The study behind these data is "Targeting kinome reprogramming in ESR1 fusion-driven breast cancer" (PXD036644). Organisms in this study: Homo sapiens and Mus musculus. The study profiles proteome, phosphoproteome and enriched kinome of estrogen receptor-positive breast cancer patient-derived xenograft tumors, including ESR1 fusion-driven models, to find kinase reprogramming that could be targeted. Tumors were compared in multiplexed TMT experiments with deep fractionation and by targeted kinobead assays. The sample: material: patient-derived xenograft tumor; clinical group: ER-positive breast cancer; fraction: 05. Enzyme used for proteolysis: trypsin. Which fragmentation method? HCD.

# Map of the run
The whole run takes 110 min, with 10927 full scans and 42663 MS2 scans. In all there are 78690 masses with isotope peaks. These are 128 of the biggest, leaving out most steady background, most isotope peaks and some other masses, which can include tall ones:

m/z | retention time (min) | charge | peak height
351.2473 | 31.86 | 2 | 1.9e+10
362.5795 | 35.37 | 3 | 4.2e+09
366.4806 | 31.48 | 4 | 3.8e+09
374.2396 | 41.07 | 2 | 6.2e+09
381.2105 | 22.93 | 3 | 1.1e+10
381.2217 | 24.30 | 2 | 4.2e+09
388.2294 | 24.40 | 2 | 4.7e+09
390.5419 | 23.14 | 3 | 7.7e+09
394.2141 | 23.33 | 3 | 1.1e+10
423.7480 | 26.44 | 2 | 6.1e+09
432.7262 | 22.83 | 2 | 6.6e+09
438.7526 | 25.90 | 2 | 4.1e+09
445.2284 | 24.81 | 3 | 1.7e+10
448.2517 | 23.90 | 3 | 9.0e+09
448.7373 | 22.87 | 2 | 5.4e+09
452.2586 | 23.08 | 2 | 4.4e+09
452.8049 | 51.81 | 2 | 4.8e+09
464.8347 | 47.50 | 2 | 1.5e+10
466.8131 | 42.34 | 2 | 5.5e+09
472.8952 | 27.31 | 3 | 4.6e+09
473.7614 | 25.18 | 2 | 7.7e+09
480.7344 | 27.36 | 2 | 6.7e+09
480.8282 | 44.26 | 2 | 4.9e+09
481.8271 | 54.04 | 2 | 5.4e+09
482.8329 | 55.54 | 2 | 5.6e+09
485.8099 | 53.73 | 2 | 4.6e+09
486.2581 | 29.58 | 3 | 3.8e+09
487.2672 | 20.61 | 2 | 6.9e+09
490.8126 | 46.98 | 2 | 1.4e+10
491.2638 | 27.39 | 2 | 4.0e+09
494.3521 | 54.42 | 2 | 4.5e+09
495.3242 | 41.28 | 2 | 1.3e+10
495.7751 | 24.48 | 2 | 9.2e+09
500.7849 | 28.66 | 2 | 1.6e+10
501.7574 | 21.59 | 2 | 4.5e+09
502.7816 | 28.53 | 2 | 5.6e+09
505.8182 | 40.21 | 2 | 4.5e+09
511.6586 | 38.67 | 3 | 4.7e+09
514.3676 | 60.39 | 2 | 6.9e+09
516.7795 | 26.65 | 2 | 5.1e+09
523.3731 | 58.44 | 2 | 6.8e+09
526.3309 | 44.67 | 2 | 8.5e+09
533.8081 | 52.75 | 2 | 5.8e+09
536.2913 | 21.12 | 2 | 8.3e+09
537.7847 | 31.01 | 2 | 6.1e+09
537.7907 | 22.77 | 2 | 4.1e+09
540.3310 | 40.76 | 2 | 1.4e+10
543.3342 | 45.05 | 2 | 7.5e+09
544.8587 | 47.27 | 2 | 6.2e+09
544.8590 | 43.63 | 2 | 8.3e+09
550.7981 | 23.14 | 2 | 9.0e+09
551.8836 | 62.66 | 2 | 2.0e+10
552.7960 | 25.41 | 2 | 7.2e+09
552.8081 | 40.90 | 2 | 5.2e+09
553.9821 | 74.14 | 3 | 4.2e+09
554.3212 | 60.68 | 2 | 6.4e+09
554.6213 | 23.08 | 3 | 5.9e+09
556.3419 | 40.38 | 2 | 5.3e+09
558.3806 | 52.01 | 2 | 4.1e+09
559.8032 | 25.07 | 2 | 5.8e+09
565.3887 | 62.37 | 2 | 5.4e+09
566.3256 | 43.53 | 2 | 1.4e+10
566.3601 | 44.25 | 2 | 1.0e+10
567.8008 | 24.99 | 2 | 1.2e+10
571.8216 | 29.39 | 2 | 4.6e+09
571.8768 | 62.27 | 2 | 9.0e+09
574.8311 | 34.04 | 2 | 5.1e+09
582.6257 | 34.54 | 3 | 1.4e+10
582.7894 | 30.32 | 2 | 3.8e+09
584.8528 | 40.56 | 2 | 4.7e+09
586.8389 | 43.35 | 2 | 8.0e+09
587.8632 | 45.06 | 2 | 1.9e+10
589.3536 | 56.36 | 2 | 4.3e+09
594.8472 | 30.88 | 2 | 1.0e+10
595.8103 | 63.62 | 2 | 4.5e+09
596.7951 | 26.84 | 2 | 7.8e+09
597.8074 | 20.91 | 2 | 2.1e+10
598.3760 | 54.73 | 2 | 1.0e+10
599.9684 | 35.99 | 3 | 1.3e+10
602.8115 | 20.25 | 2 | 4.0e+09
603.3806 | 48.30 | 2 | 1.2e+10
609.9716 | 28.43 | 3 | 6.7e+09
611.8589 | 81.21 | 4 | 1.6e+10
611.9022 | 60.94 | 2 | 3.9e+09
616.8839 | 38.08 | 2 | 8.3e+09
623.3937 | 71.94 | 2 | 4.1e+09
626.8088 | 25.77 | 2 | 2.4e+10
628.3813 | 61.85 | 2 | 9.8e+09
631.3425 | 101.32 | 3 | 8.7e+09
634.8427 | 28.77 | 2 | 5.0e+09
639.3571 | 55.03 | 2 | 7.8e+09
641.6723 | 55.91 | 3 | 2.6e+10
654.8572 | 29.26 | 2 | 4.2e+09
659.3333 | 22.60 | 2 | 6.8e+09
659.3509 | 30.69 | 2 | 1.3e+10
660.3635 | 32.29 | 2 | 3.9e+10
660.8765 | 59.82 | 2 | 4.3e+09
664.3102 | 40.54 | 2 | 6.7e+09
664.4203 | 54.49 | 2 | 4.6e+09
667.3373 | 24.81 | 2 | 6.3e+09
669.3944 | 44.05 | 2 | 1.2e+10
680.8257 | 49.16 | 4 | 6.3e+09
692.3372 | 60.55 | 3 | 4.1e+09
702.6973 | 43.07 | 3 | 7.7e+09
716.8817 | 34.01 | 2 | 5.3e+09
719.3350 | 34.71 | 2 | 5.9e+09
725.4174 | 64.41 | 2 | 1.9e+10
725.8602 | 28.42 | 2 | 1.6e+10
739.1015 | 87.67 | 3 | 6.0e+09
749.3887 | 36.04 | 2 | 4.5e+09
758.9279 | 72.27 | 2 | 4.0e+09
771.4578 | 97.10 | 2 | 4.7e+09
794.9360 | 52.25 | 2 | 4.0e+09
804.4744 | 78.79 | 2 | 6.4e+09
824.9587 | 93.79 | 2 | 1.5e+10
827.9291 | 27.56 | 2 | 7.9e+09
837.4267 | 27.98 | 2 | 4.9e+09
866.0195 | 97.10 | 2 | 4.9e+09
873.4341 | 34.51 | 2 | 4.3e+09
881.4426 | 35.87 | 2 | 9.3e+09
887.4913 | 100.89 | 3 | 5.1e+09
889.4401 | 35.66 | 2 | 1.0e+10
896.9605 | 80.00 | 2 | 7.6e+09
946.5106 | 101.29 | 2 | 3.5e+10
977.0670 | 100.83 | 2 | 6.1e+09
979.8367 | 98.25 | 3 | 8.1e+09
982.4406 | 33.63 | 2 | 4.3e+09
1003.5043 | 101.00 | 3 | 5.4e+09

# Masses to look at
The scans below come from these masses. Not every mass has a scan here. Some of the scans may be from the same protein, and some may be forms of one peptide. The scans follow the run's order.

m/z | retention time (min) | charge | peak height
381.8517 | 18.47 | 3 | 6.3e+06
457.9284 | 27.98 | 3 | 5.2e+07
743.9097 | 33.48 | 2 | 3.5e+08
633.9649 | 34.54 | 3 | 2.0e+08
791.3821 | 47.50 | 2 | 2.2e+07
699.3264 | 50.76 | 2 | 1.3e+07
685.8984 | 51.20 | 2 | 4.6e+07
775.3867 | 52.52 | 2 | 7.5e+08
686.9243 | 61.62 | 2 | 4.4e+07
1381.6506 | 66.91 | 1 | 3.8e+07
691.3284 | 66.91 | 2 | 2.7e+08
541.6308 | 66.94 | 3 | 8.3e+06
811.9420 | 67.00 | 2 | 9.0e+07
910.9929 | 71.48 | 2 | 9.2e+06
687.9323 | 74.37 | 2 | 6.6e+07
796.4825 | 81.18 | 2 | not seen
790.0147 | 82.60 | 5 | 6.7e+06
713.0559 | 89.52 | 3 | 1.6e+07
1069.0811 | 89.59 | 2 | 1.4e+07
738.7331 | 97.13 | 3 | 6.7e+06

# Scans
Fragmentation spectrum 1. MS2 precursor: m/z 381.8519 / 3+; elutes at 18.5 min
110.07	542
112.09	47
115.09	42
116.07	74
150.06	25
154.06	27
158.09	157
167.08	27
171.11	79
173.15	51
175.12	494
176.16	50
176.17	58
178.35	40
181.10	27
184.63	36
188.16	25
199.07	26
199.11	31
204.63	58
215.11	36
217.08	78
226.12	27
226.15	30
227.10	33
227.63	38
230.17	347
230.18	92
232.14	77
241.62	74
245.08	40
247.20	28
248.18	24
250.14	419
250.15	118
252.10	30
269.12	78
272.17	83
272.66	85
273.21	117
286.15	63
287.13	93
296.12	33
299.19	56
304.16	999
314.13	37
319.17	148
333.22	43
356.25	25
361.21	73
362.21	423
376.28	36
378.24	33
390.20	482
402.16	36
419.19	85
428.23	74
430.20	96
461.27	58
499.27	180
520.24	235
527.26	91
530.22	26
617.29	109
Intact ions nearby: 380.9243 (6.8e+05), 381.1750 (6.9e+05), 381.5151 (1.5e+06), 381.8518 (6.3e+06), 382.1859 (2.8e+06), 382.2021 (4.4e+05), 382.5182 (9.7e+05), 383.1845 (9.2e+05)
Suggested sequence: (tmt)-C(cam)HPTDER
Posterior probability: 99%
Protein: Kynureninase (KYNU, Q16719)
Fragment ions: {"y1": 175.12, "y2": 304.16, "y3": 419.19, "y4": 520.24, "y5": 617.29, "b1": 390.20, "b2": 527.26, "y1-NH3": 158.09, "y2-H2O": 286.15, "y2-NH3": 287.13, "y3-NH3": 402.16, "a1": 362.21, "a2": 499.27, "internal PT-CO": 171.11, "internal PT-H2O": 181.10, "internal TD-H2O": 199.07, "internal PT": 199.11, "internal TD": 217.08, "internal DE": 245.08, "internal PTD-H2O": 296.12, "internal PTD": 314.13, "Imm-H": 110.07, "Imm-R-NH3": 112.09, "intact tag": 230.17}

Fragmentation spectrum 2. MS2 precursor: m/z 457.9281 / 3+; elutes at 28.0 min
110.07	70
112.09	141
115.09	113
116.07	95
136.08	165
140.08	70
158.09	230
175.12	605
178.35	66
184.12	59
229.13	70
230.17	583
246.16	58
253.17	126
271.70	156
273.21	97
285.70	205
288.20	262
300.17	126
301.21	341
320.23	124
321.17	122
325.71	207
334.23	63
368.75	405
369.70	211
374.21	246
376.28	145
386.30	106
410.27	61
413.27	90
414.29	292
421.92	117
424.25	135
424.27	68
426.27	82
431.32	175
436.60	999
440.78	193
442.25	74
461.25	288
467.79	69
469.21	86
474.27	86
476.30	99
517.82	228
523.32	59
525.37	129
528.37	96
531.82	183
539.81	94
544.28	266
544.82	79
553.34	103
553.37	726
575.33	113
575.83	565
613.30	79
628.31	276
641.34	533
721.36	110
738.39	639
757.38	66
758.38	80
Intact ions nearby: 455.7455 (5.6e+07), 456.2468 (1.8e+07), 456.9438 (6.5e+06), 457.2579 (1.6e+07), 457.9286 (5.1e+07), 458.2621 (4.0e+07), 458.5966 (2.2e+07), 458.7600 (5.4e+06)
Suggested sequence: (tmt)-ALRPPM(ox)SQAR
Posterior probability: 99%
Protein: Calcyphosin (CAPS, Q13938)
Fragment ions: {"y1": 175.12, "y2": 246.16, "y3": 374.21, "y4": 461.25, "b1": 301.21, "b2": 414.29, "b3++": 285.70, "b4++": 334.23, "y1-NH3": 158.09, "y2-NH3": 229.13, "y5-CH4SO": 544.28, "y6-CH4SO": 641.34, "y7-CH4SO": 738.39, "b3-NH3": 553.37, "b4-NH3++": 325.71, "a1": 273.21, "a2": 386.30, "precursor-CH4SO+++": 436.60, "Imm-R-NH3": 112.09, "intact tag": 230.17}

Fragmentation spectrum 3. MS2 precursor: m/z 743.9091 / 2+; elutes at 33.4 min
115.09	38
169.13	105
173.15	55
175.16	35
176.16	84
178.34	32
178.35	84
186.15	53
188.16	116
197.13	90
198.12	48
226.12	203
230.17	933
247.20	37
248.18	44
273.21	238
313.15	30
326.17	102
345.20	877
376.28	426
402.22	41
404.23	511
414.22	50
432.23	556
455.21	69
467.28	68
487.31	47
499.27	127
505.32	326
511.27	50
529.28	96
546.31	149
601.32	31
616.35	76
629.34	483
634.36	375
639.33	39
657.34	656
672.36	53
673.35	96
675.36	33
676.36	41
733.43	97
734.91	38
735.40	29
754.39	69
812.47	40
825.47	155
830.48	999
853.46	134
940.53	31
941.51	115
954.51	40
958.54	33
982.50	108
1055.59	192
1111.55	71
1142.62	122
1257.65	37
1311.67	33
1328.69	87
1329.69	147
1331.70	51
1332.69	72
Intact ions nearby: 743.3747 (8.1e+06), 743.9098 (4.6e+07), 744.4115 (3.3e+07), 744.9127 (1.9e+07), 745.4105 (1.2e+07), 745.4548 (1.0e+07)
Suggested sequence: (tmt)-DSPQPVEEK(tmt)
Posterior probability: 99%
Protein: Ubiquinol-cytochrome c reductase complex assembly factor 1 (UQCC1, Q9NVA1)
Fragment ions: {"y1": 376.28, "y2": 505.32, "y3": 634.36, "y4": 733.43, "y5": 830.48, "y6": 958.54, "y7": 1055.59, "y8": 1142.62, "b1": 345.20, "b2": 432.23, "b3": 529.28, "b4": 657.34, "b5": 754.39, "b6": 853.46, "b7": 982.50, "b8": 1111.55, "y2-H2O": 487.31, "y3-H2O": 616.35, "y5-H2O": 812.47, "y6-H2O": 940.53, "y6-NH3": 941.51, "b2-H2O": 414.22, "b3-H2O": 511.27, "b4-H2O": 639.33, "a2": 404.23, "a4": 629.34, "a6": 825.47, "a7": 954.51, "precursor-H2O++": 734.91, "precursor-NH3++": 735.40, "internal PV-CO": 169.13, "internal PV": 197.13, "internal PQ-CO": 198.12, "internal PQ": 226.12, "internal SPQ": 313.15, "internal PVE": 326.17, "internal PVEE": 455.21, "intact tag": 230.17}

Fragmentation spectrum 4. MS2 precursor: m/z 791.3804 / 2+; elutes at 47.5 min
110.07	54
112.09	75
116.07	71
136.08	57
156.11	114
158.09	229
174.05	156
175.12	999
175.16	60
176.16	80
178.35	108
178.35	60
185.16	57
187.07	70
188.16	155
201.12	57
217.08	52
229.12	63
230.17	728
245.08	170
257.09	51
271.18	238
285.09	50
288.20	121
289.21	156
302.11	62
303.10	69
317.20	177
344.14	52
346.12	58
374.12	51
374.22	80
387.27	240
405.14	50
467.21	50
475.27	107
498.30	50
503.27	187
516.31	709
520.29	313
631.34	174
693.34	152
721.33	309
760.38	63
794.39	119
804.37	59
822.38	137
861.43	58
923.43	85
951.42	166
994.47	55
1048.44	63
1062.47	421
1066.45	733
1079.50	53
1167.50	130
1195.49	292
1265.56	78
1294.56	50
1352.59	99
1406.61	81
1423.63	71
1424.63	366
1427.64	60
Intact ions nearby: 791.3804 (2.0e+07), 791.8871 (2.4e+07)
Suggested sequence: (tmt)-SGEW(diox)TEDEVLR
Posterior probability: 90%
Protein: Calcyphosin (CAPS, Q13938)
Fragment ions: {"y1": 175.12, "y2": 288.20, "y3": 387.27, "y4": 516.31, "y5": 631.34, "y6": 760.38, "y7": 861.43, "y8": 1079.50, "y10": 1265.56, "b1": 317.20, "b2": 374.22, "b3": 503.27, "b4": 721.33, "b5": 822.38, "b6": 951.42, "b7": 1066.45, "b8": 1195.49, "b9": 1294.56, "y1-NH3": 158.09, "y2-NH3": 271.18, "y4-H2O": 498.30, "y8-NH3": 1062.47, "b5-H2O": 804.37, "b7-H2O": 1048.44, "a1": 289.21, "a3": 475.27, "a4": 693.34, "a5": 794.39, "a6": 923.43, "a8": 1167.50, "internal GE": 187.07, "internal EV-CO": 201.12, "internal ED-CO": 217.08, "internal EV": 229.12, "internal ED": 245.08, "internal DEV": 344.14, "internal TED": 346.12, "internal EDE": 374.12, "internal GEW(diox)": 405.14, "Imm-R-NH3": 112.09, "intact tag": 230.17}

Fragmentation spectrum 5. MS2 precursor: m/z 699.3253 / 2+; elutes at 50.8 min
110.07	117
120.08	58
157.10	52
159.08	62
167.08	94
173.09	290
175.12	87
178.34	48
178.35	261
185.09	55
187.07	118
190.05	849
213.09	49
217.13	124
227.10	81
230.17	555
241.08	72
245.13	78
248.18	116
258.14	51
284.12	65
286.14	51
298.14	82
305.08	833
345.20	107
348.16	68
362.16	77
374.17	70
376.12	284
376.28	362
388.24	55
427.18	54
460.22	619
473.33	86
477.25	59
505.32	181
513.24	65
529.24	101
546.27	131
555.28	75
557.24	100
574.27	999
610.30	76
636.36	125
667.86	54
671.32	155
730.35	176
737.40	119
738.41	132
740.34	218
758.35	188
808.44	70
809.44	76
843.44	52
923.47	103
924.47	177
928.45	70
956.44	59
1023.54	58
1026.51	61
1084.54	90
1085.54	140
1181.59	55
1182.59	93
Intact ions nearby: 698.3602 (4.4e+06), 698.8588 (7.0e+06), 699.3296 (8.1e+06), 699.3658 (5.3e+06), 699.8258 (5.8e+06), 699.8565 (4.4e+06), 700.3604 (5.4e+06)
Suggested sequence: (ac)-M(ox)DAVDATMEK(tmt)
Posterior probability: 99%
Protein: Calcyphosin (CAPS, Q13938)
Fragment ions: {"y1": 376.28, "y2": 505.32, "y3": 636.36, "y4": 737.40, "y5": 808.44, "y6": 923.47, "b1": 190.05, "b2": 305.08, "b3": 376.12, "b2-CH4SO": 241.08, "internal DAV": 286.14, "intact tag": 230.17}

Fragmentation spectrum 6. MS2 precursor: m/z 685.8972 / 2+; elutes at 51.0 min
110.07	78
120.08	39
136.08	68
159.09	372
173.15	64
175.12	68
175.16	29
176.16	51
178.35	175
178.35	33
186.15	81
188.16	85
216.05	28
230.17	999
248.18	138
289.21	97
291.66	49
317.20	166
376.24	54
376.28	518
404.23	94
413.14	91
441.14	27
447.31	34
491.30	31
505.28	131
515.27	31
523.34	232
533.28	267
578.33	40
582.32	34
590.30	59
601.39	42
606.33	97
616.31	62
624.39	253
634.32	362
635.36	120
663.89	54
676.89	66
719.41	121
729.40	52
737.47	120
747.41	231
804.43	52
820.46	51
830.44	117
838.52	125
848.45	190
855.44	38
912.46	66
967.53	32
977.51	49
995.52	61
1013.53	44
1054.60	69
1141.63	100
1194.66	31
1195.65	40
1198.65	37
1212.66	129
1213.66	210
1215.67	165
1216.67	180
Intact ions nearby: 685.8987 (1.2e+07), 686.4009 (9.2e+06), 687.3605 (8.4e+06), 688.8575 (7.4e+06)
Suggested sequence: (tmt)-SSETLTFK(tmt)
Posterior probability: 99%
Protein: DNA methyltransferase 1-associated protein 1 (DMAP1, Q9NPF5)
Fragment ions: {"y1": 376.28, "y2": 523.34, "y3": 624.39, "y4": 737.47, "y5": 838.52, "y7": 1054.60, "b1": 317.20, "b2": 404.23, "b3": 533.28, "b4": 634.32, "b5": 747.41, "b6": 848.45, "b7": 995.52, "b3-H2O": 515.27, "b4-H2O": 616.31, "b5-H2O": 729.40, "b6-H2O": 830.44, "b7-H2O": 977.51, "a1": 289.21, "a2": 376.24, "a3": 505.28, "a4": 606.33, "a5": 719.41, "a6": 820.46, "a7": 967.53, "precursor-H2O++": 676.89, "Imm-F": 120.08, "intact tag": 230.17}

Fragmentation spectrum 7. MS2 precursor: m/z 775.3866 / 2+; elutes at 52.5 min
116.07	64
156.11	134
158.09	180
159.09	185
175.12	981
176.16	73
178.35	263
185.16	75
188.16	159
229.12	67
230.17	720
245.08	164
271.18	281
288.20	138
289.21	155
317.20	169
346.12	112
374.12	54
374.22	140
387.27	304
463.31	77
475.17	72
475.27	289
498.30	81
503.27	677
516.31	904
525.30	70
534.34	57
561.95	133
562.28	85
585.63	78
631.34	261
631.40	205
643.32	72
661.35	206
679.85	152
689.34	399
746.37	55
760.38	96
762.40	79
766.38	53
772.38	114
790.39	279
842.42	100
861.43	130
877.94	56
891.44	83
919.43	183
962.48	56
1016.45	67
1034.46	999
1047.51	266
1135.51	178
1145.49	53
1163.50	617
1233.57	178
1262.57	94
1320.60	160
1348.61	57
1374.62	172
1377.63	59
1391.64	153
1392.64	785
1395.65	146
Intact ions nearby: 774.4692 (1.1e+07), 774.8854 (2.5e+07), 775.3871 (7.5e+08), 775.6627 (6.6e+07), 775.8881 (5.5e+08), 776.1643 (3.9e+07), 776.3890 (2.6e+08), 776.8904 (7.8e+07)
Relative to scan 4, this peptide measures about 31.99 Da lighter. Shared peaks include that scan's b3, y1, y2, y3, y4, y5, y6 and y7. Moved by the same mass: scan 4's b4 to 689.34, b5 to 790.39, b6 to 919.43, b7 to 1034.46, b8 to 1163.50.
Suggested sequence: (tmt)-SGEWTEDEVLR
Posterior probability: 99%
Protein: Calcyphosin (CAPS, Q13938)
Fragment ions: {"y1": 175.12, "y2": 288.20, "y3": 387.27, "y4": 516.31, "y5": 631.34, "y6": 760.38, "y7": 861.43, "y8": 1047.51, "y10": 1233.57, "b1": 317.20, "b2": 374.22, "b3": 503.27, "b4": 689.34, "b5": 790.39, "b6": 919.43, "b7": 1034.46, "b8": 1163.50, "b9": 1262.57, "y1-NH3": 158.09, "y2-NH3": 271.18, "y4-H2O": 498.30, "b5-H2O": 772.38, "b7-H2O": 1016.45, "b8-H2O": 1145.49, "a1": 289.21, "a3": 475.27, "a4": 661.35, "a5": 762.40, "a6": 891.44, "a8": 1135.51, "precursor-H2O++": 766.38, "internal EV": 229.12, "internal ED": 245.08, "internal TED": 346.12, "internal EDE": 374.12, "internal TEDE": 475.17, "Imm-W": 159.09, "intact tag": 230.17}

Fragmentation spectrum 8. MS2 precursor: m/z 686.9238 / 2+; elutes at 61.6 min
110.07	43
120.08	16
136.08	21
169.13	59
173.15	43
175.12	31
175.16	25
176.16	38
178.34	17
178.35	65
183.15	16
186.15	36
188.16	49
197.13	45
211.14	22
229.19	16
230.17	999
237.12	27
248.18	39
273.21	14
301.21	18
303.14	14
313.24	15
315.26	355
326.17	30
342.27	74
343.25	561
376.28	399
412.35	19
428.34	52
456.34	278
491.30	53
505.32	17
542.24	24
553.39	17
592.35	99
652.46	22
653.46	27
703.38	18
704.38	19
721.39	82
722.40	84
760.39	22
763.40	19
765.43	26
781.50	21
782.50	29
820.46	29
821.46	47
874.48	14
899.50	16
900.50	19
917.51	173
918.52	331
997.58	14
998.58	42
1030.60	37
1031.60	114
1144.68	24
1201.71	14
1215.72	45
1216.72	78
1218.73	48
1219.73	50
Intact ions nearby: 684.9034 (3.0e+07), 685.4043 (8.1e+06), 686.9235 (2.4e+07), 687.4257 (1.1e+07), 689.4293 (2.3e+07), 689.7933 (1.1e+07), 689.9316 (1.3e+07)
Suggested sequence: (tmt)-ILPVETDK(tmt)
Posterior probability: 99%
Protein: Chromodomain-helicase-DNA-binding protein 2 (CHD2, O14647)
Fragment ions: {"y1": 376.28, "y2": 491.30, "y3": 592.35, "y4": 721.39, "y5": 820.46, "y6": 917.51, "y7": 1030.60, "b1": 343.25, "b2": 456.34, "b3": 553.39, "b4": 652.46, "b5": 781.50, "b7": 997.58, "y4-H2O": 703.38, "y6-H2O": 899.50, "a1": 315.26, "a2": 428.34, "internal PV-CO": 169.13, "internal LP-CO": 183.15, "internal PV": 197.13, "internal LP": 211.14, "internal PVE": 326.17, "internal PVETD": 542.24, "intact tag": 230.17}

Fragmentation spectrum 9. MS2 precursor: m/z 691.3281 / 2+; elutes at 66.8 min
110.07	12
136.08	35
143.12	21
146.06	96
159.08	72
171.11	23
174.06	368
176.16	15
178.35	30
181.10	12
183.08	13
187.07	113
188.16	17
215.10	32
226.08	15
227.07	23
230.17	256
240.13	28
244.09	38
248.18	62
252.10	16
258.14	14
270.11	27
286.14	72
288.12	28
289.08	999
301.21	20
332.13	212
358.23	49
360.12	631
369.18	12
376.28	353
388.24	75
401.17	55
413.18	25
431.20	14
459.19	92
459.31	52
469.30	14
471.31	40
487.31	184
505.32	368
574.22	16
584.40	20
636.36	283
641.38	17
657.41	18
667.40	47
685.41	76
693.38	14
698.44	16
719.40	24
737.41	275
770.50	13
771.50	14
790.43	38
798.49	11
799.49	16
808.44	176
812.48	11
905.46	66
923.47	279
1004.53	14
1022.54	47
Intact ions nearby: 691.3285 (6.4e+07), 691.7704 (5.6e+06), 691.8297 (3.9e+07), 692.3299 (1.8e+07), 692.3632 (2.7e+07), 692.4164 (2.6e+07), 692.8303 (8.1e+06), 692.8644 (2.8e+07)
Relative to scan 5, the neutral mass is about 15.99 Da lighter. The peaks in common include scan 5's y1, y2, y3, y4, y5 and y6. Moved by the same mass: scan 5's b1 to 174.06, b2 to 289.08, b3 to 360.12.
Suggested sequence: (ac)-MDAVDATMEK(tmt)
Posterior probability: 99%
Protein: Calcyphosin (CAPS, Q13938)
Fragment ions: {"y1": 376.28, "y2": 505.32, "y3": 636.36, "y4": 737.41, "y5": 808.44, "y6": 923.47, "y7": 1022.54, "b1": 174.06, "b2": 289.08, "b3": 360.12, "b4": 459.19, "b5": 574.22, "y2-H2O": 487.31, "y4-H2O": 719.40, "y5-H2O": 790.43, "y6-H2O": 905.46, "y7-H2O": 1004.53, "a1": 146.06, "a3": 332.13, "a4": 431.20, "internal AV-CO": 143.12, "internal DA-CO": 159.08, "internal AV": 171.11, "internal DA": 187.07, "internal VD": 215.10, "internal DAT-H2O": 270.11, "internal DAV": 286.14, "internal DAT": 288.12, "internal DAVD": 401.17, "intact tag": 230.17}

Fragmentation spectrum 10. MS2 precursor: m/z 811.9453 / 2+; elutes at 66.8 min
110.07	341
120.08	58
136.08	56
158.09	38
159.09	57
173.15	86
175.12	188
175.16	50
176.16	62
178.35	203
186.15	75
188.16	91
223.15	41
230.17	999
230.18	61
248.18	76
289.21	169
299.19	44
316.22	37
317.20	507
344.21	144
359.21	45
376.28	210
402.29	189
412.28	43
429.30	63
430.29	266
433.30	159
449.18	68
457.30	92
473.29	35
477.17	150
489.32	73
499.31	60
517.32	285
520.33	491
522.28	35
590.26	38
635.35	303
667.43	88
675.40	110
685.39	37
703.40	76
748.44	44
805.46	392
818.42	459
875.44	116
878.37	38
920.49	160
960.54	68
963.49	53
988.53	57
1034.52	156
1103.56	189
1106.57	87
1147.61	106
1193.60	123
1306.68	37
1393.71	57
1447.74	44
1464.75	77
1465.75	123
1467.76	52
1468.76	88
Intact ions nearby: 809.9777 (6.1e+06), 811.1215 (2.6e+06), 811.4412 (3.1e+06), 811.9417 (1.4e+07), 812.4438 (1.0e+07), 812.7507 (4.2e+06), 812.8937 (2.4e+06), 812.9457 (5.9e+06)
Suggested sequence: (tmt)-SISWDGLDSGK(tmt)
Posterior probability: 99%
Protein: Phosphatidylethanolamine-binding protein 1 (PEBP1, P30086)
Fragment ions: {"y1": 376.28, "y2": 433.30, "y3": 520.33, "y4": 635.35, "y5": 748.44, "y6": 805.46, "y7": 920.49, "y8": 1106.57, "y9": 1193.60, "y10": 1306.68, "b1": 317.20, "b2": 430.29, "b3": 517.32, "b4": 703.40, "b5": 818.42, "b6": 875.44, "b7": 988.53, "b8": 1103.56, "b2-H2O": 412.28, "b3-H2O": 499.31, "b4-H2O": 685.39, "a1": 289.21, "a2": 402.29, "a3": 489.32, "a4": 675.40, "a7": 960.54, "Imm-W": 159.09, "intact tag": 230.17}

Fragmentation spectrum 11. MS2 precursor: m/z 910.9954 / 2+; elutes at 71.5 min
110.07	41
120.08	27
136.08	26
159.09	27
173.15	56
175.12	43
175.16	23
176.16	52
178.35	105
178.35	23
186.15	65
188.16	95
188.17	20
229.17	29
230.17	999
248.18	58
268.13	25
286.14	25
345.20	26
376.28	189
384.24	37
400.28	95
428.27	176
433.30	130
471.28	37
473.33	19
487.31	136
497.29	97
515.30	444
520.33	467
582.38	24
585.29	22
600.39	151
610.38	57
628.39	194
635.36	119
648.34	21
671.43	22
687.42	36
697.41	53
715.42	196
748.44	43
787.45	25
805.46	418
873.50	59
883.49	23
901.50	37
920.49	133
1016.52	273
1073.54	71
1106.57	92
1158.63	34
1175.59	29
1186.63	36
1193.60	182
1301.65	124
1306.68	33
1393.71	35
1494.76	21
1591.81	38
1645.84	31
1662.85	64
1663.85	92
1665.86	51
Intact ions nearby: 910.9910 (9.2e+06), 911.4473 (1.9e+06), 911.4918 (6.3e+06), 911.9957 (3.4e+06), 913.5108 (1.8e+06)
Relative to scan 10, this peptide measures about 198.10 Da heavier. Shared peaks include scan 10's y3, y4, y5, y6, y7, y8, y9 and y10. Shifted by that mass: scan 10's b1 to 515.30 (b3 here), b2 to 628.39 (b4 here), b3 to 715.42 (b5 here), b4 to 901.50 (b6 here), b5 to 1016.52 (b7 here).
Suggested sequence: (tmt)-PTSISWDGLDSGK(tmt)
Posterior probability: 99%
Protein: Phosphatidylethanolamine-binding protein 1 (PEBP1, P30086)
Fragment ions: {"y1": 376.28, "y2": 433.30, "y3": 520.33, "y4": 635.36, "y5": 748.44, "y6": 805.46, "y7": 920.49, "y8": 1106.57, "y9": 1193.60, "y10": 1306.68, "y11": 1393.71, "y12": 1494.76, "b2": 428.27, "b3": 515.30, "b4": 628.39, "b5": 715.42, "b6": 901.50, "b7": 1016.52, "b8": 1073.54, "b9": 1186.63, "b10": 1301.65, "y6-H2O": 787.45, "y9-H2O": 1175.59, "b3-H2O": 497.29, "b4-H2O": 610.38, "b5-H2O": 697.41, "b6-H2O": 883.49, "a2": 400.28, "a3": 487.31, "a4": 600.39, "a5": 687.42, "a6": 873.50, "a9": 1158.63, "internal DGL": 286.14, "Imm-W": 159.09, "intact tag": 230.17}

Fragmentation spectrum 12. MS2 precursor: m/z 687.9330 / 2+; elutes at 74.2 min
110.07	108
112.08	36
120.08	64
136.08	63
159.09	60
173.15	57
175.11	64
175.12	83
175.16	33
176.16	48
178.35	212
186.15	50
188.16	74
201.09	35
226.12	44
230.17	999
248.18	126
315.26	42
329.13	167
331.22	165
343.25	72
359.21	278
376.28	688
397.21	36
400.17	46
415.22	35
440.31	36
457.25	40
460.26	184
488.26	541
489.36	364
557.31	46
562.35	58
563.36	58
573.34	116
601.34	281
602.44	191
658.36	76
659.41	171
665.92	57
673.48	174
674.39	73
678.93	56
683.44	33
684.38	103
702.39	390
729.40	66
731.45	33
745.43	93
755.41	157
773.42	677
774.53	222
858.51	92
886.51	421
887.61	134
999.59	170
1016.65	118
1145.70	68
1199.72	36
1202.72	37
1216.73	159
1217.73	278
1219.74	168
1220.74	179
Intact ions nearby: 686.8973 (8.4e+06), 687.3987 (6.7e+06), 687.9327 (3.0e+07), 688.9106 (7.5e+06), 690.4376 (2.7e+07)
Suggested sequence: (tmt)-EELTAILK(tmt)
Posterior probability: 99%
Protein: Chromodomain-helicase-DNA-binding protein 2 (CHD2, O14647)
Fragment ions: {"y1": 376.28, "y2": 489.36, "y3": 602.44, "y4": 673.48, "y5": 774.53, "y6": 887.61, "y7": 1016.65, "b1": 359.21, "b2": 488.26, "b3": 601.34, "b4": 702.39, "b5": 773.42, "b6": 886.51, "b7": 999.59, "b4-H2O": 684.38, "b5-H2O": 755.41, "a1": 331.22, "a2": 460.26, "a3": 573.34, "a4": 674.39, "a5": 745.43, "a6": 858.51, "precursor-H2O++": 678.93, "internal ELTA": 415.22, "intact tag": 230.17}

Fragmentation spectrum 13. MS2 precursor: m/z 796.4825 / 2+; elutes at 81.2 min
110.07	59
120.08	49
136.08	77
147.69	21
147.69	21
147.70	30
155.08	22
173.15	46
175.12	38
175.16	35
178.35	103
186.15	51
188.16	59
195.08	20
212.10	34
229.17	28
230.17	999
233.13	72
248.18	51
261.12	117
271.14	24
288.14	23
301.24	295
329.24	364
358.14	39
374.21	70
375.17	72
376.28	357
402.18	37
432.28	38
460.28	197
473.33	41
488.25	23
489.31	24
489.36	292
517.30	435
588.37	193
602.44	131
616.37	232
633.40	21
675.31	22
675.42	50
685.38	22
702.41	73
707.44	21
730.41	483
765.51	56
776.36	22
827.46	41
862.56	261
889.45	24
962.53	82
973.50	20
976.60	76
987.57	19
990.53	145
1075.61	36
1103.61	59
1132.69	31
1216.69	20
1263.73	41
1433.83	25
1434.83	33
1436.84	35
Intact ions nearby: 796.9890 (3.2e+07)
Suggested sequence: (tmt)-VMGVNPYILK(tmt)
Posterior probability: 99%
Protein: Ubiquinol-cytochrome c reductase complex assembly factor 1 (UQCC1, Q9NVA1)
Fragment ions: {"y1": 376.28, "y2": 489.36, "y3": 602.44, "y4": 765.51, "y5": 862.56, "y6": 976.60, "y8": 1132.69, "y9": 1263.73, "b1": 329.24, "b2": 460.28, "b3": 517.30, "b4": 616.37, "b5": 730.41, "b6": 827.46, "b7": 990.53, "b8": 1103.61, "b9": 1216.69, "b7-NH3": 973.50, "a1": 301.24, "a2": 432.28, "a3": 489.31, "a4": 588.37, "a5": 702.41, "a7": 962.53, "a8": 1075.61, "internal NP": 212.10, "internal PY-CO": 233.13, "internal PY": 261.12, "internal GVN": 271.14, "internal MGV": 288.14, "internal PYI": 374.21, "internal NPY": 375.17, "internal MGVN": 402.18, "internal NPYI": 488.25, "Imm-Y": 136.08, "intact tag": 230.17}

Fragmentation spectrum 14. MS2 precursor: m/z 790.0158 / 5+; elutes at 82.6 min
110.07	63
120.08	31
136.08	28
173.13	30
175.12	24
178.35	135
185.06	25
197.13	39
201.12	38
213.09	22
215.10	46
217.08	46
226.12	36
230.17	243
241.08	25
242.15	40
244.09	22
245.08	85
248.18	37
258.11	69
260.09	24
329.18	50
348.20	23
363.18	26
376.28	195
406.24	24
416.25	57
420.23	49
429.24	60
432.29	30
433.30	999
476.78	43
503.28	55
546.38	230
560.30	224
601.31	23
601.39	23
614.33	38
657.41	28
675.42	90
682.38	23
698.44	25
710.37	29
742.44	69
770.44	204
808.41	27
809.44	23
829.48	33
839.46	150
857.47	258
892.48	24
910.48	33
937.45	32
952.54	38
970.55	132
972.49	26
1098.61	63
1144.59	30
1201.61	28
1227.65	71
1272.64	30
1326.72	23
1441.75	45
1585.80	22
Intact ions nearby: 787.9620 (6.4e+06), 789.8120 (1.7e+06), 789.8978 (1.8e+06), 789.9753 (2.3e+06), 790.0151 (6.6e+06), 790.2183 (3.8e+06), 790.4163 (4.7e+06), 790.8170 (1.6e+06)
Suggested sequence: (tmt)-WSGPLSLQEVDEQP(ox)QHPLHVTYAGAAVDELGK(tmt)
Posterior probability: 10%
Alternative assignments: (tmt)-WSGPLSLQEVDEQPQHP(ox)LHVTYAGAAVDELGK(tmt) [10%]; (tmt)-WSGPLSLQEVDEQPQHPLH(ox)VTYAGAAVDELGK(tmt) [5%]; (tmt)-WSGPLSLQEVDEQPQH(ox)PLHVTYAGAAVDELGK(tmt) [5%]
The site of the modification is ambiguous.
Protein: Phosphatidylethanolamine-binding protein 1 (PEBP1, P30086), if the peptide is right
Fragment ions (first sequence): {"y1": 376.28, "y2": 433.30, "y3": 546.38, "y4": 675.42, "b1": 416.25, "b2": 503.28, "b3": 560.30, "b5": 770.44, "b6": 857.47, "b7": 970.55, "b8": 1098.61, "b9": 1227.65, "b10": 1326.72, "b11": 1441.75, "b24+++": 972.49, "y4-H2O": 657.41, "b6-H2O": 839.46, "b7-H2O": 952.54, "a5": 742.44, "a6": 829.48, "internal LS-CO": 173.13, "internal LS": 201.12, "internal VD": 215.10, "internal DE-CO": 217.08, "internal LQ": 242.15, "internal DE": 245.08, "internal QE": 258.11, "internal SLQ": 329.18, "internal HPL": 348.20, "internal QHP": 363.18, "Imm-H": 110.07, "Imm-Y": 136.08, "intact tag": 230.17}

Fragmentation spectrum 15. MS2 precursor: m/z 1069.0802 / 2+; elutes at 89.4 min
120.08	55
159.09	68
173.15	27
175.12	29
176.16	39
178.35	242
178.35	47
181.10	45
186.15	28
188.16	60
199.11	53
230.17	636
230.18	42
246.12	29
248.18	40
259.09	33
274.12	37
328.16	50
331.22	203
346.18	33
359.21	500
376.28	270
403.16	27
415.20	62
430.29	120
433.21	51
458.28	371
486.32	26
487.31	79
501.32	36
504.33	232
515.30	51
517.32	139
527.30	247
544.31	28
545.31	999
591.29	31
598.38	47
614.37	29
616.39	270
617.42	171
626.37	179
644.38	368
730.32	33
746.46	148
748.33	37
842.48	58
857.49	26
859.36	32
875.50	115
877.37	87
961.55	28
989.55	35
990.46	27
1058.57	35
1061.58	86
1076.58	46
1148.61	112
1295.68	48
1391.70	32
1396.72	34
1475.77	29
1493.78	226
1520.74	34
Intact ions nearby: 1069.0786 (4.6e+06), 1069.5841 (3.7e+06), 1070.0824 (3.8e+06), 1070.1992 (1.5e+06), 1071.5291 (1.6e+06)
Suggested sequence: (tmt)-EVSVPTFSWEEIQK(tmt)
Posterior probability: 99%
Protein: Acyl-CoA 6-desaturase (FADS2, O95864)
Fragment ions: {"y1": 376.28, "y2": 504.33, "y3": 617.42, "y4": 746.46, "y5": 875.50, "y6": 1061.58, "y7": 1148.61, "y8": 1295.68, "y9": 1396.72, "y10": 1493.78, "b1": 359.21, "b2": 458.28, "b3": 545.31, "b4": 644.38, "b6": 842.48, "b7": 989.55, "b8": 1076.58, "b10": 1391.70, "b11": 1520.74, "y2-H2O": 486.32, "y2-NH3": 487.31, "y5-H2O": 857.49, "y10-H2O": 1475.77, "b3-H2O": 527.30, "b4-H2O": 626.37, "b8-H2O": 1058.57, "a1": 331.22, "a2": 430.29, "a3": 517.32, "a4": 616.39, "a7": 961.55, "internal PT-H2O": 181.10, "internal PT": 199.11, "internal SW-CO": 246.12, "internal EE": 259.09, "internal SW": 274.12, "internal PTF-H2O": 328.16, "internal PTF": 346.18, "internal SWE": 403.16, "internal PTFS": 433.21, "internal PTFSWE": 748.33, "Imm-F": 120.08, "Imm-W": 159.09, "intact tag": 230.17}

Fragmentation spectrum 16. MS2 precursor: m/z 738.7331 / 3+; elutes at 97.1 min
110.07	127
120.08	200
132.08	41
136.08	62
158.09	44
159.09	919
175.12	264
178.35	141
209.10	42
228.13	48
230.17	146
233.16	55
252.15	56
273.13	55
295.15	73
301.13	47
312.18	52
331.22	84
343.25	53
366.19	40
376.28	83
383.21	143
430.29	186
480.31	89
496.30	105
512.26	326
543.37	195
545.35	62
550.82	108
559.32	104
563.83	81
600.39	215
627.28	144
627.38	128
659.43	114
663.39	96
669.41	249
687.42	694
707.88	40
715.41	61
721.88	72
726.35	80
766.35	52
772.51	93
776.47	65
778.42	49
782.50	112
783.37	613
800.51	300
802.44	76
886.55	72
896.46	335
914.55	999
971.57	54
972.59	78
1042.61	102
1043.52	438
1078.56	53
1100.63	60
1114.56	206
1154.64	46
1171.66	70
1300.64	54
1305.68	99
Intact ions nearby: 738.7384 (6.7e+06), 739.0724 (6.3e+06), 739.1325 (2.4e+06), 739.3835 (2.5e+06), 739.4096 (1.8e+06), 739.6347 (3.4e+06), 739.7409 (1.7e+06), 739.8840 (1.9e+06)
Suggested sequence: (tmt)-TVLGSINWAFLGVDEAHR
Posterior probability: 99%
Protein: Chromodomain-helicase-DNA-binding protein 2 (CHD2, O14647)
Fragment ions: {"y1": 175.12, "y2": 312.18, "y3": 383.21, "y4": 512.26, "y5": 627.28, "y6": 726.35, "y7": 783.37, "y8": 896.46, "y9": 1043.52, "y10": 1114.56, "y11": 1300.64, "b1": 331.22, "b2": 430.29, "b3": 543.37, "b4": 600.39, "b5": 687.42, "b6": 800.51, "b7": 914.55, "b8": 1100.63, "b9": 1171.66, "y1-NH3": 158.09, "y2-NH3": 295.15, "y3-NH3": 366.19, "y7-NH3": 766.35, "b5-H2O": 669.41, "b6-H2O": 782.50, "b9-NH3": 1154.64, "a5": 659.43, "a6": 772.51, "a7": 886.55, "internal AH": 209.10, "internal IN": 228.13, "internal NW-CO": 273.13, "internal NW": 301.13, "Imm-H": 110.07, "Imm-F": 120.08, "Imm-W": 159.09, "intact tag": 230.17}
Likely also present: (tmt)-IHFPLATYAPVISAEK(tmt) (3+), giving y1 376.28, b2 480.31, b3 627.38, y4 663.39, y5 776.47, y7 972.59

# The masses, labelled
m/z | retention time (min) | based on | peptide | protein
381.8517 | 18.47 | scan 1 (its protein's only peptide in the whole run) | (tmt)-C(cam)HPTDER | KYNU (rests on one peptide)
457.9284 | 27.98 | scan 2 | (tmt)-ALRPPM(ox)SQAR | CAPS
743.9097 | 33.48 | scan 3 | (tmt)-DSPQPVEEK(tmt) | UQCC1
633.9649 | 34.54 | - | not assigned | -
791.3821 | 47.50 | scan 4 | (tmt)-SGEW(diox)TEDEVLR | CAPS
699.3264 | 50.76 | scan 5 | (ac)-M(ox)DAVDATMEK(tmt) | CAPS
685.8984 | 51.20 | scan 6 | (tmt)-SSETLTFK(tmt) | DMAP1
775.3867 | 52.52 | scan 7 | (tmt)-SGEWTEDEVLR | CAPS
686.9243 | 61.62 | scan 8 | (tmt)-ILPVETDK(tmt) | CHD2
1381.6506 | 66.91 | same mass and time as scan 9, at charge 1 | (ac)-MDAVDATMEK(tmt) | CAPS
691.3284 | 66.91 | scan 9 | (ac)-MDAVDATMEK(tmt) | CAPS
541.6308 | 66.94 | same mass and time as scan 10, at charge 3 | (tmt)-SISWDGLDSGK(tmt) | PEBP1
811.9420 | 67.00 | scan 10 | (tmt)-SISWDGLDSGK(tmt) | PEBP1
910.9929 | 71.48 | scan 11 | (tmt)-PTSISWDGLDSGK(tmt) | PEBP1
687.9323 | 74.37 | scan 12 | (tmt)-EELTAILK(tmt) | CHD2
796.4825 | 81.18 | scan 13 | (tmt)-VMGVNPYILK(tmt) | UQCC1
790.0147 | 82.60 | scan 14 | (tmt)-WSGPLSLQEVDEQP(ox)QHPLHVTYAGAAVDELGK(tmt) (only a guess) | PEBP1, if the peptide is right
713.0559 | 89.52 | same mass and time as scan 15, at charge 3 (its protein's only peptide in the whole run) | (tmt)-EVSVPTFSWEEIQK(tmt) | FADS2 (rests on one peptide)
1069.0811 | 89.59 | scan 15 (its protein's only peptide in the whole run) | (tmt)-EVSVPTFSWEEIQK(tmt) | FADS2 (rests on one peptide)
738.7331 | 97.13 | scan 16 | (tmt)-TVLGSINWAFLGVDEAHR | CHD2

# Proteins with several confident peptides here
- Scans 2, 4, 5, 7 and 9: 3 peptides of Calcyphosin (CAPS, Q13938). These scans cover residues 87-96, 171-180 and 218-228 of its 275 residues.
- Scans 3 and 13: 2 peptides of Ubiquinol-cytochrome c reductase complex assembly factor 1 (UQCC1, Q9NVA1). These scans cover residues 81-89 and 189-198 of its 299 residues.
- Scans 8, 12 and 16: 3 peptides of Chromodomain-helicase-DNA-binding protein 2 (CHD2, O14647). These scans cover residues 604-621, 966-973 and 1296-1303 of its 1828 residues.
- Scans 10 and 11: 2 peptides of Phosphatidylethanolamine-binding protein 1 (PEBP1, P30086). These scans cover residues 50-62 of its 187 residues. Scan 14 may belong here too.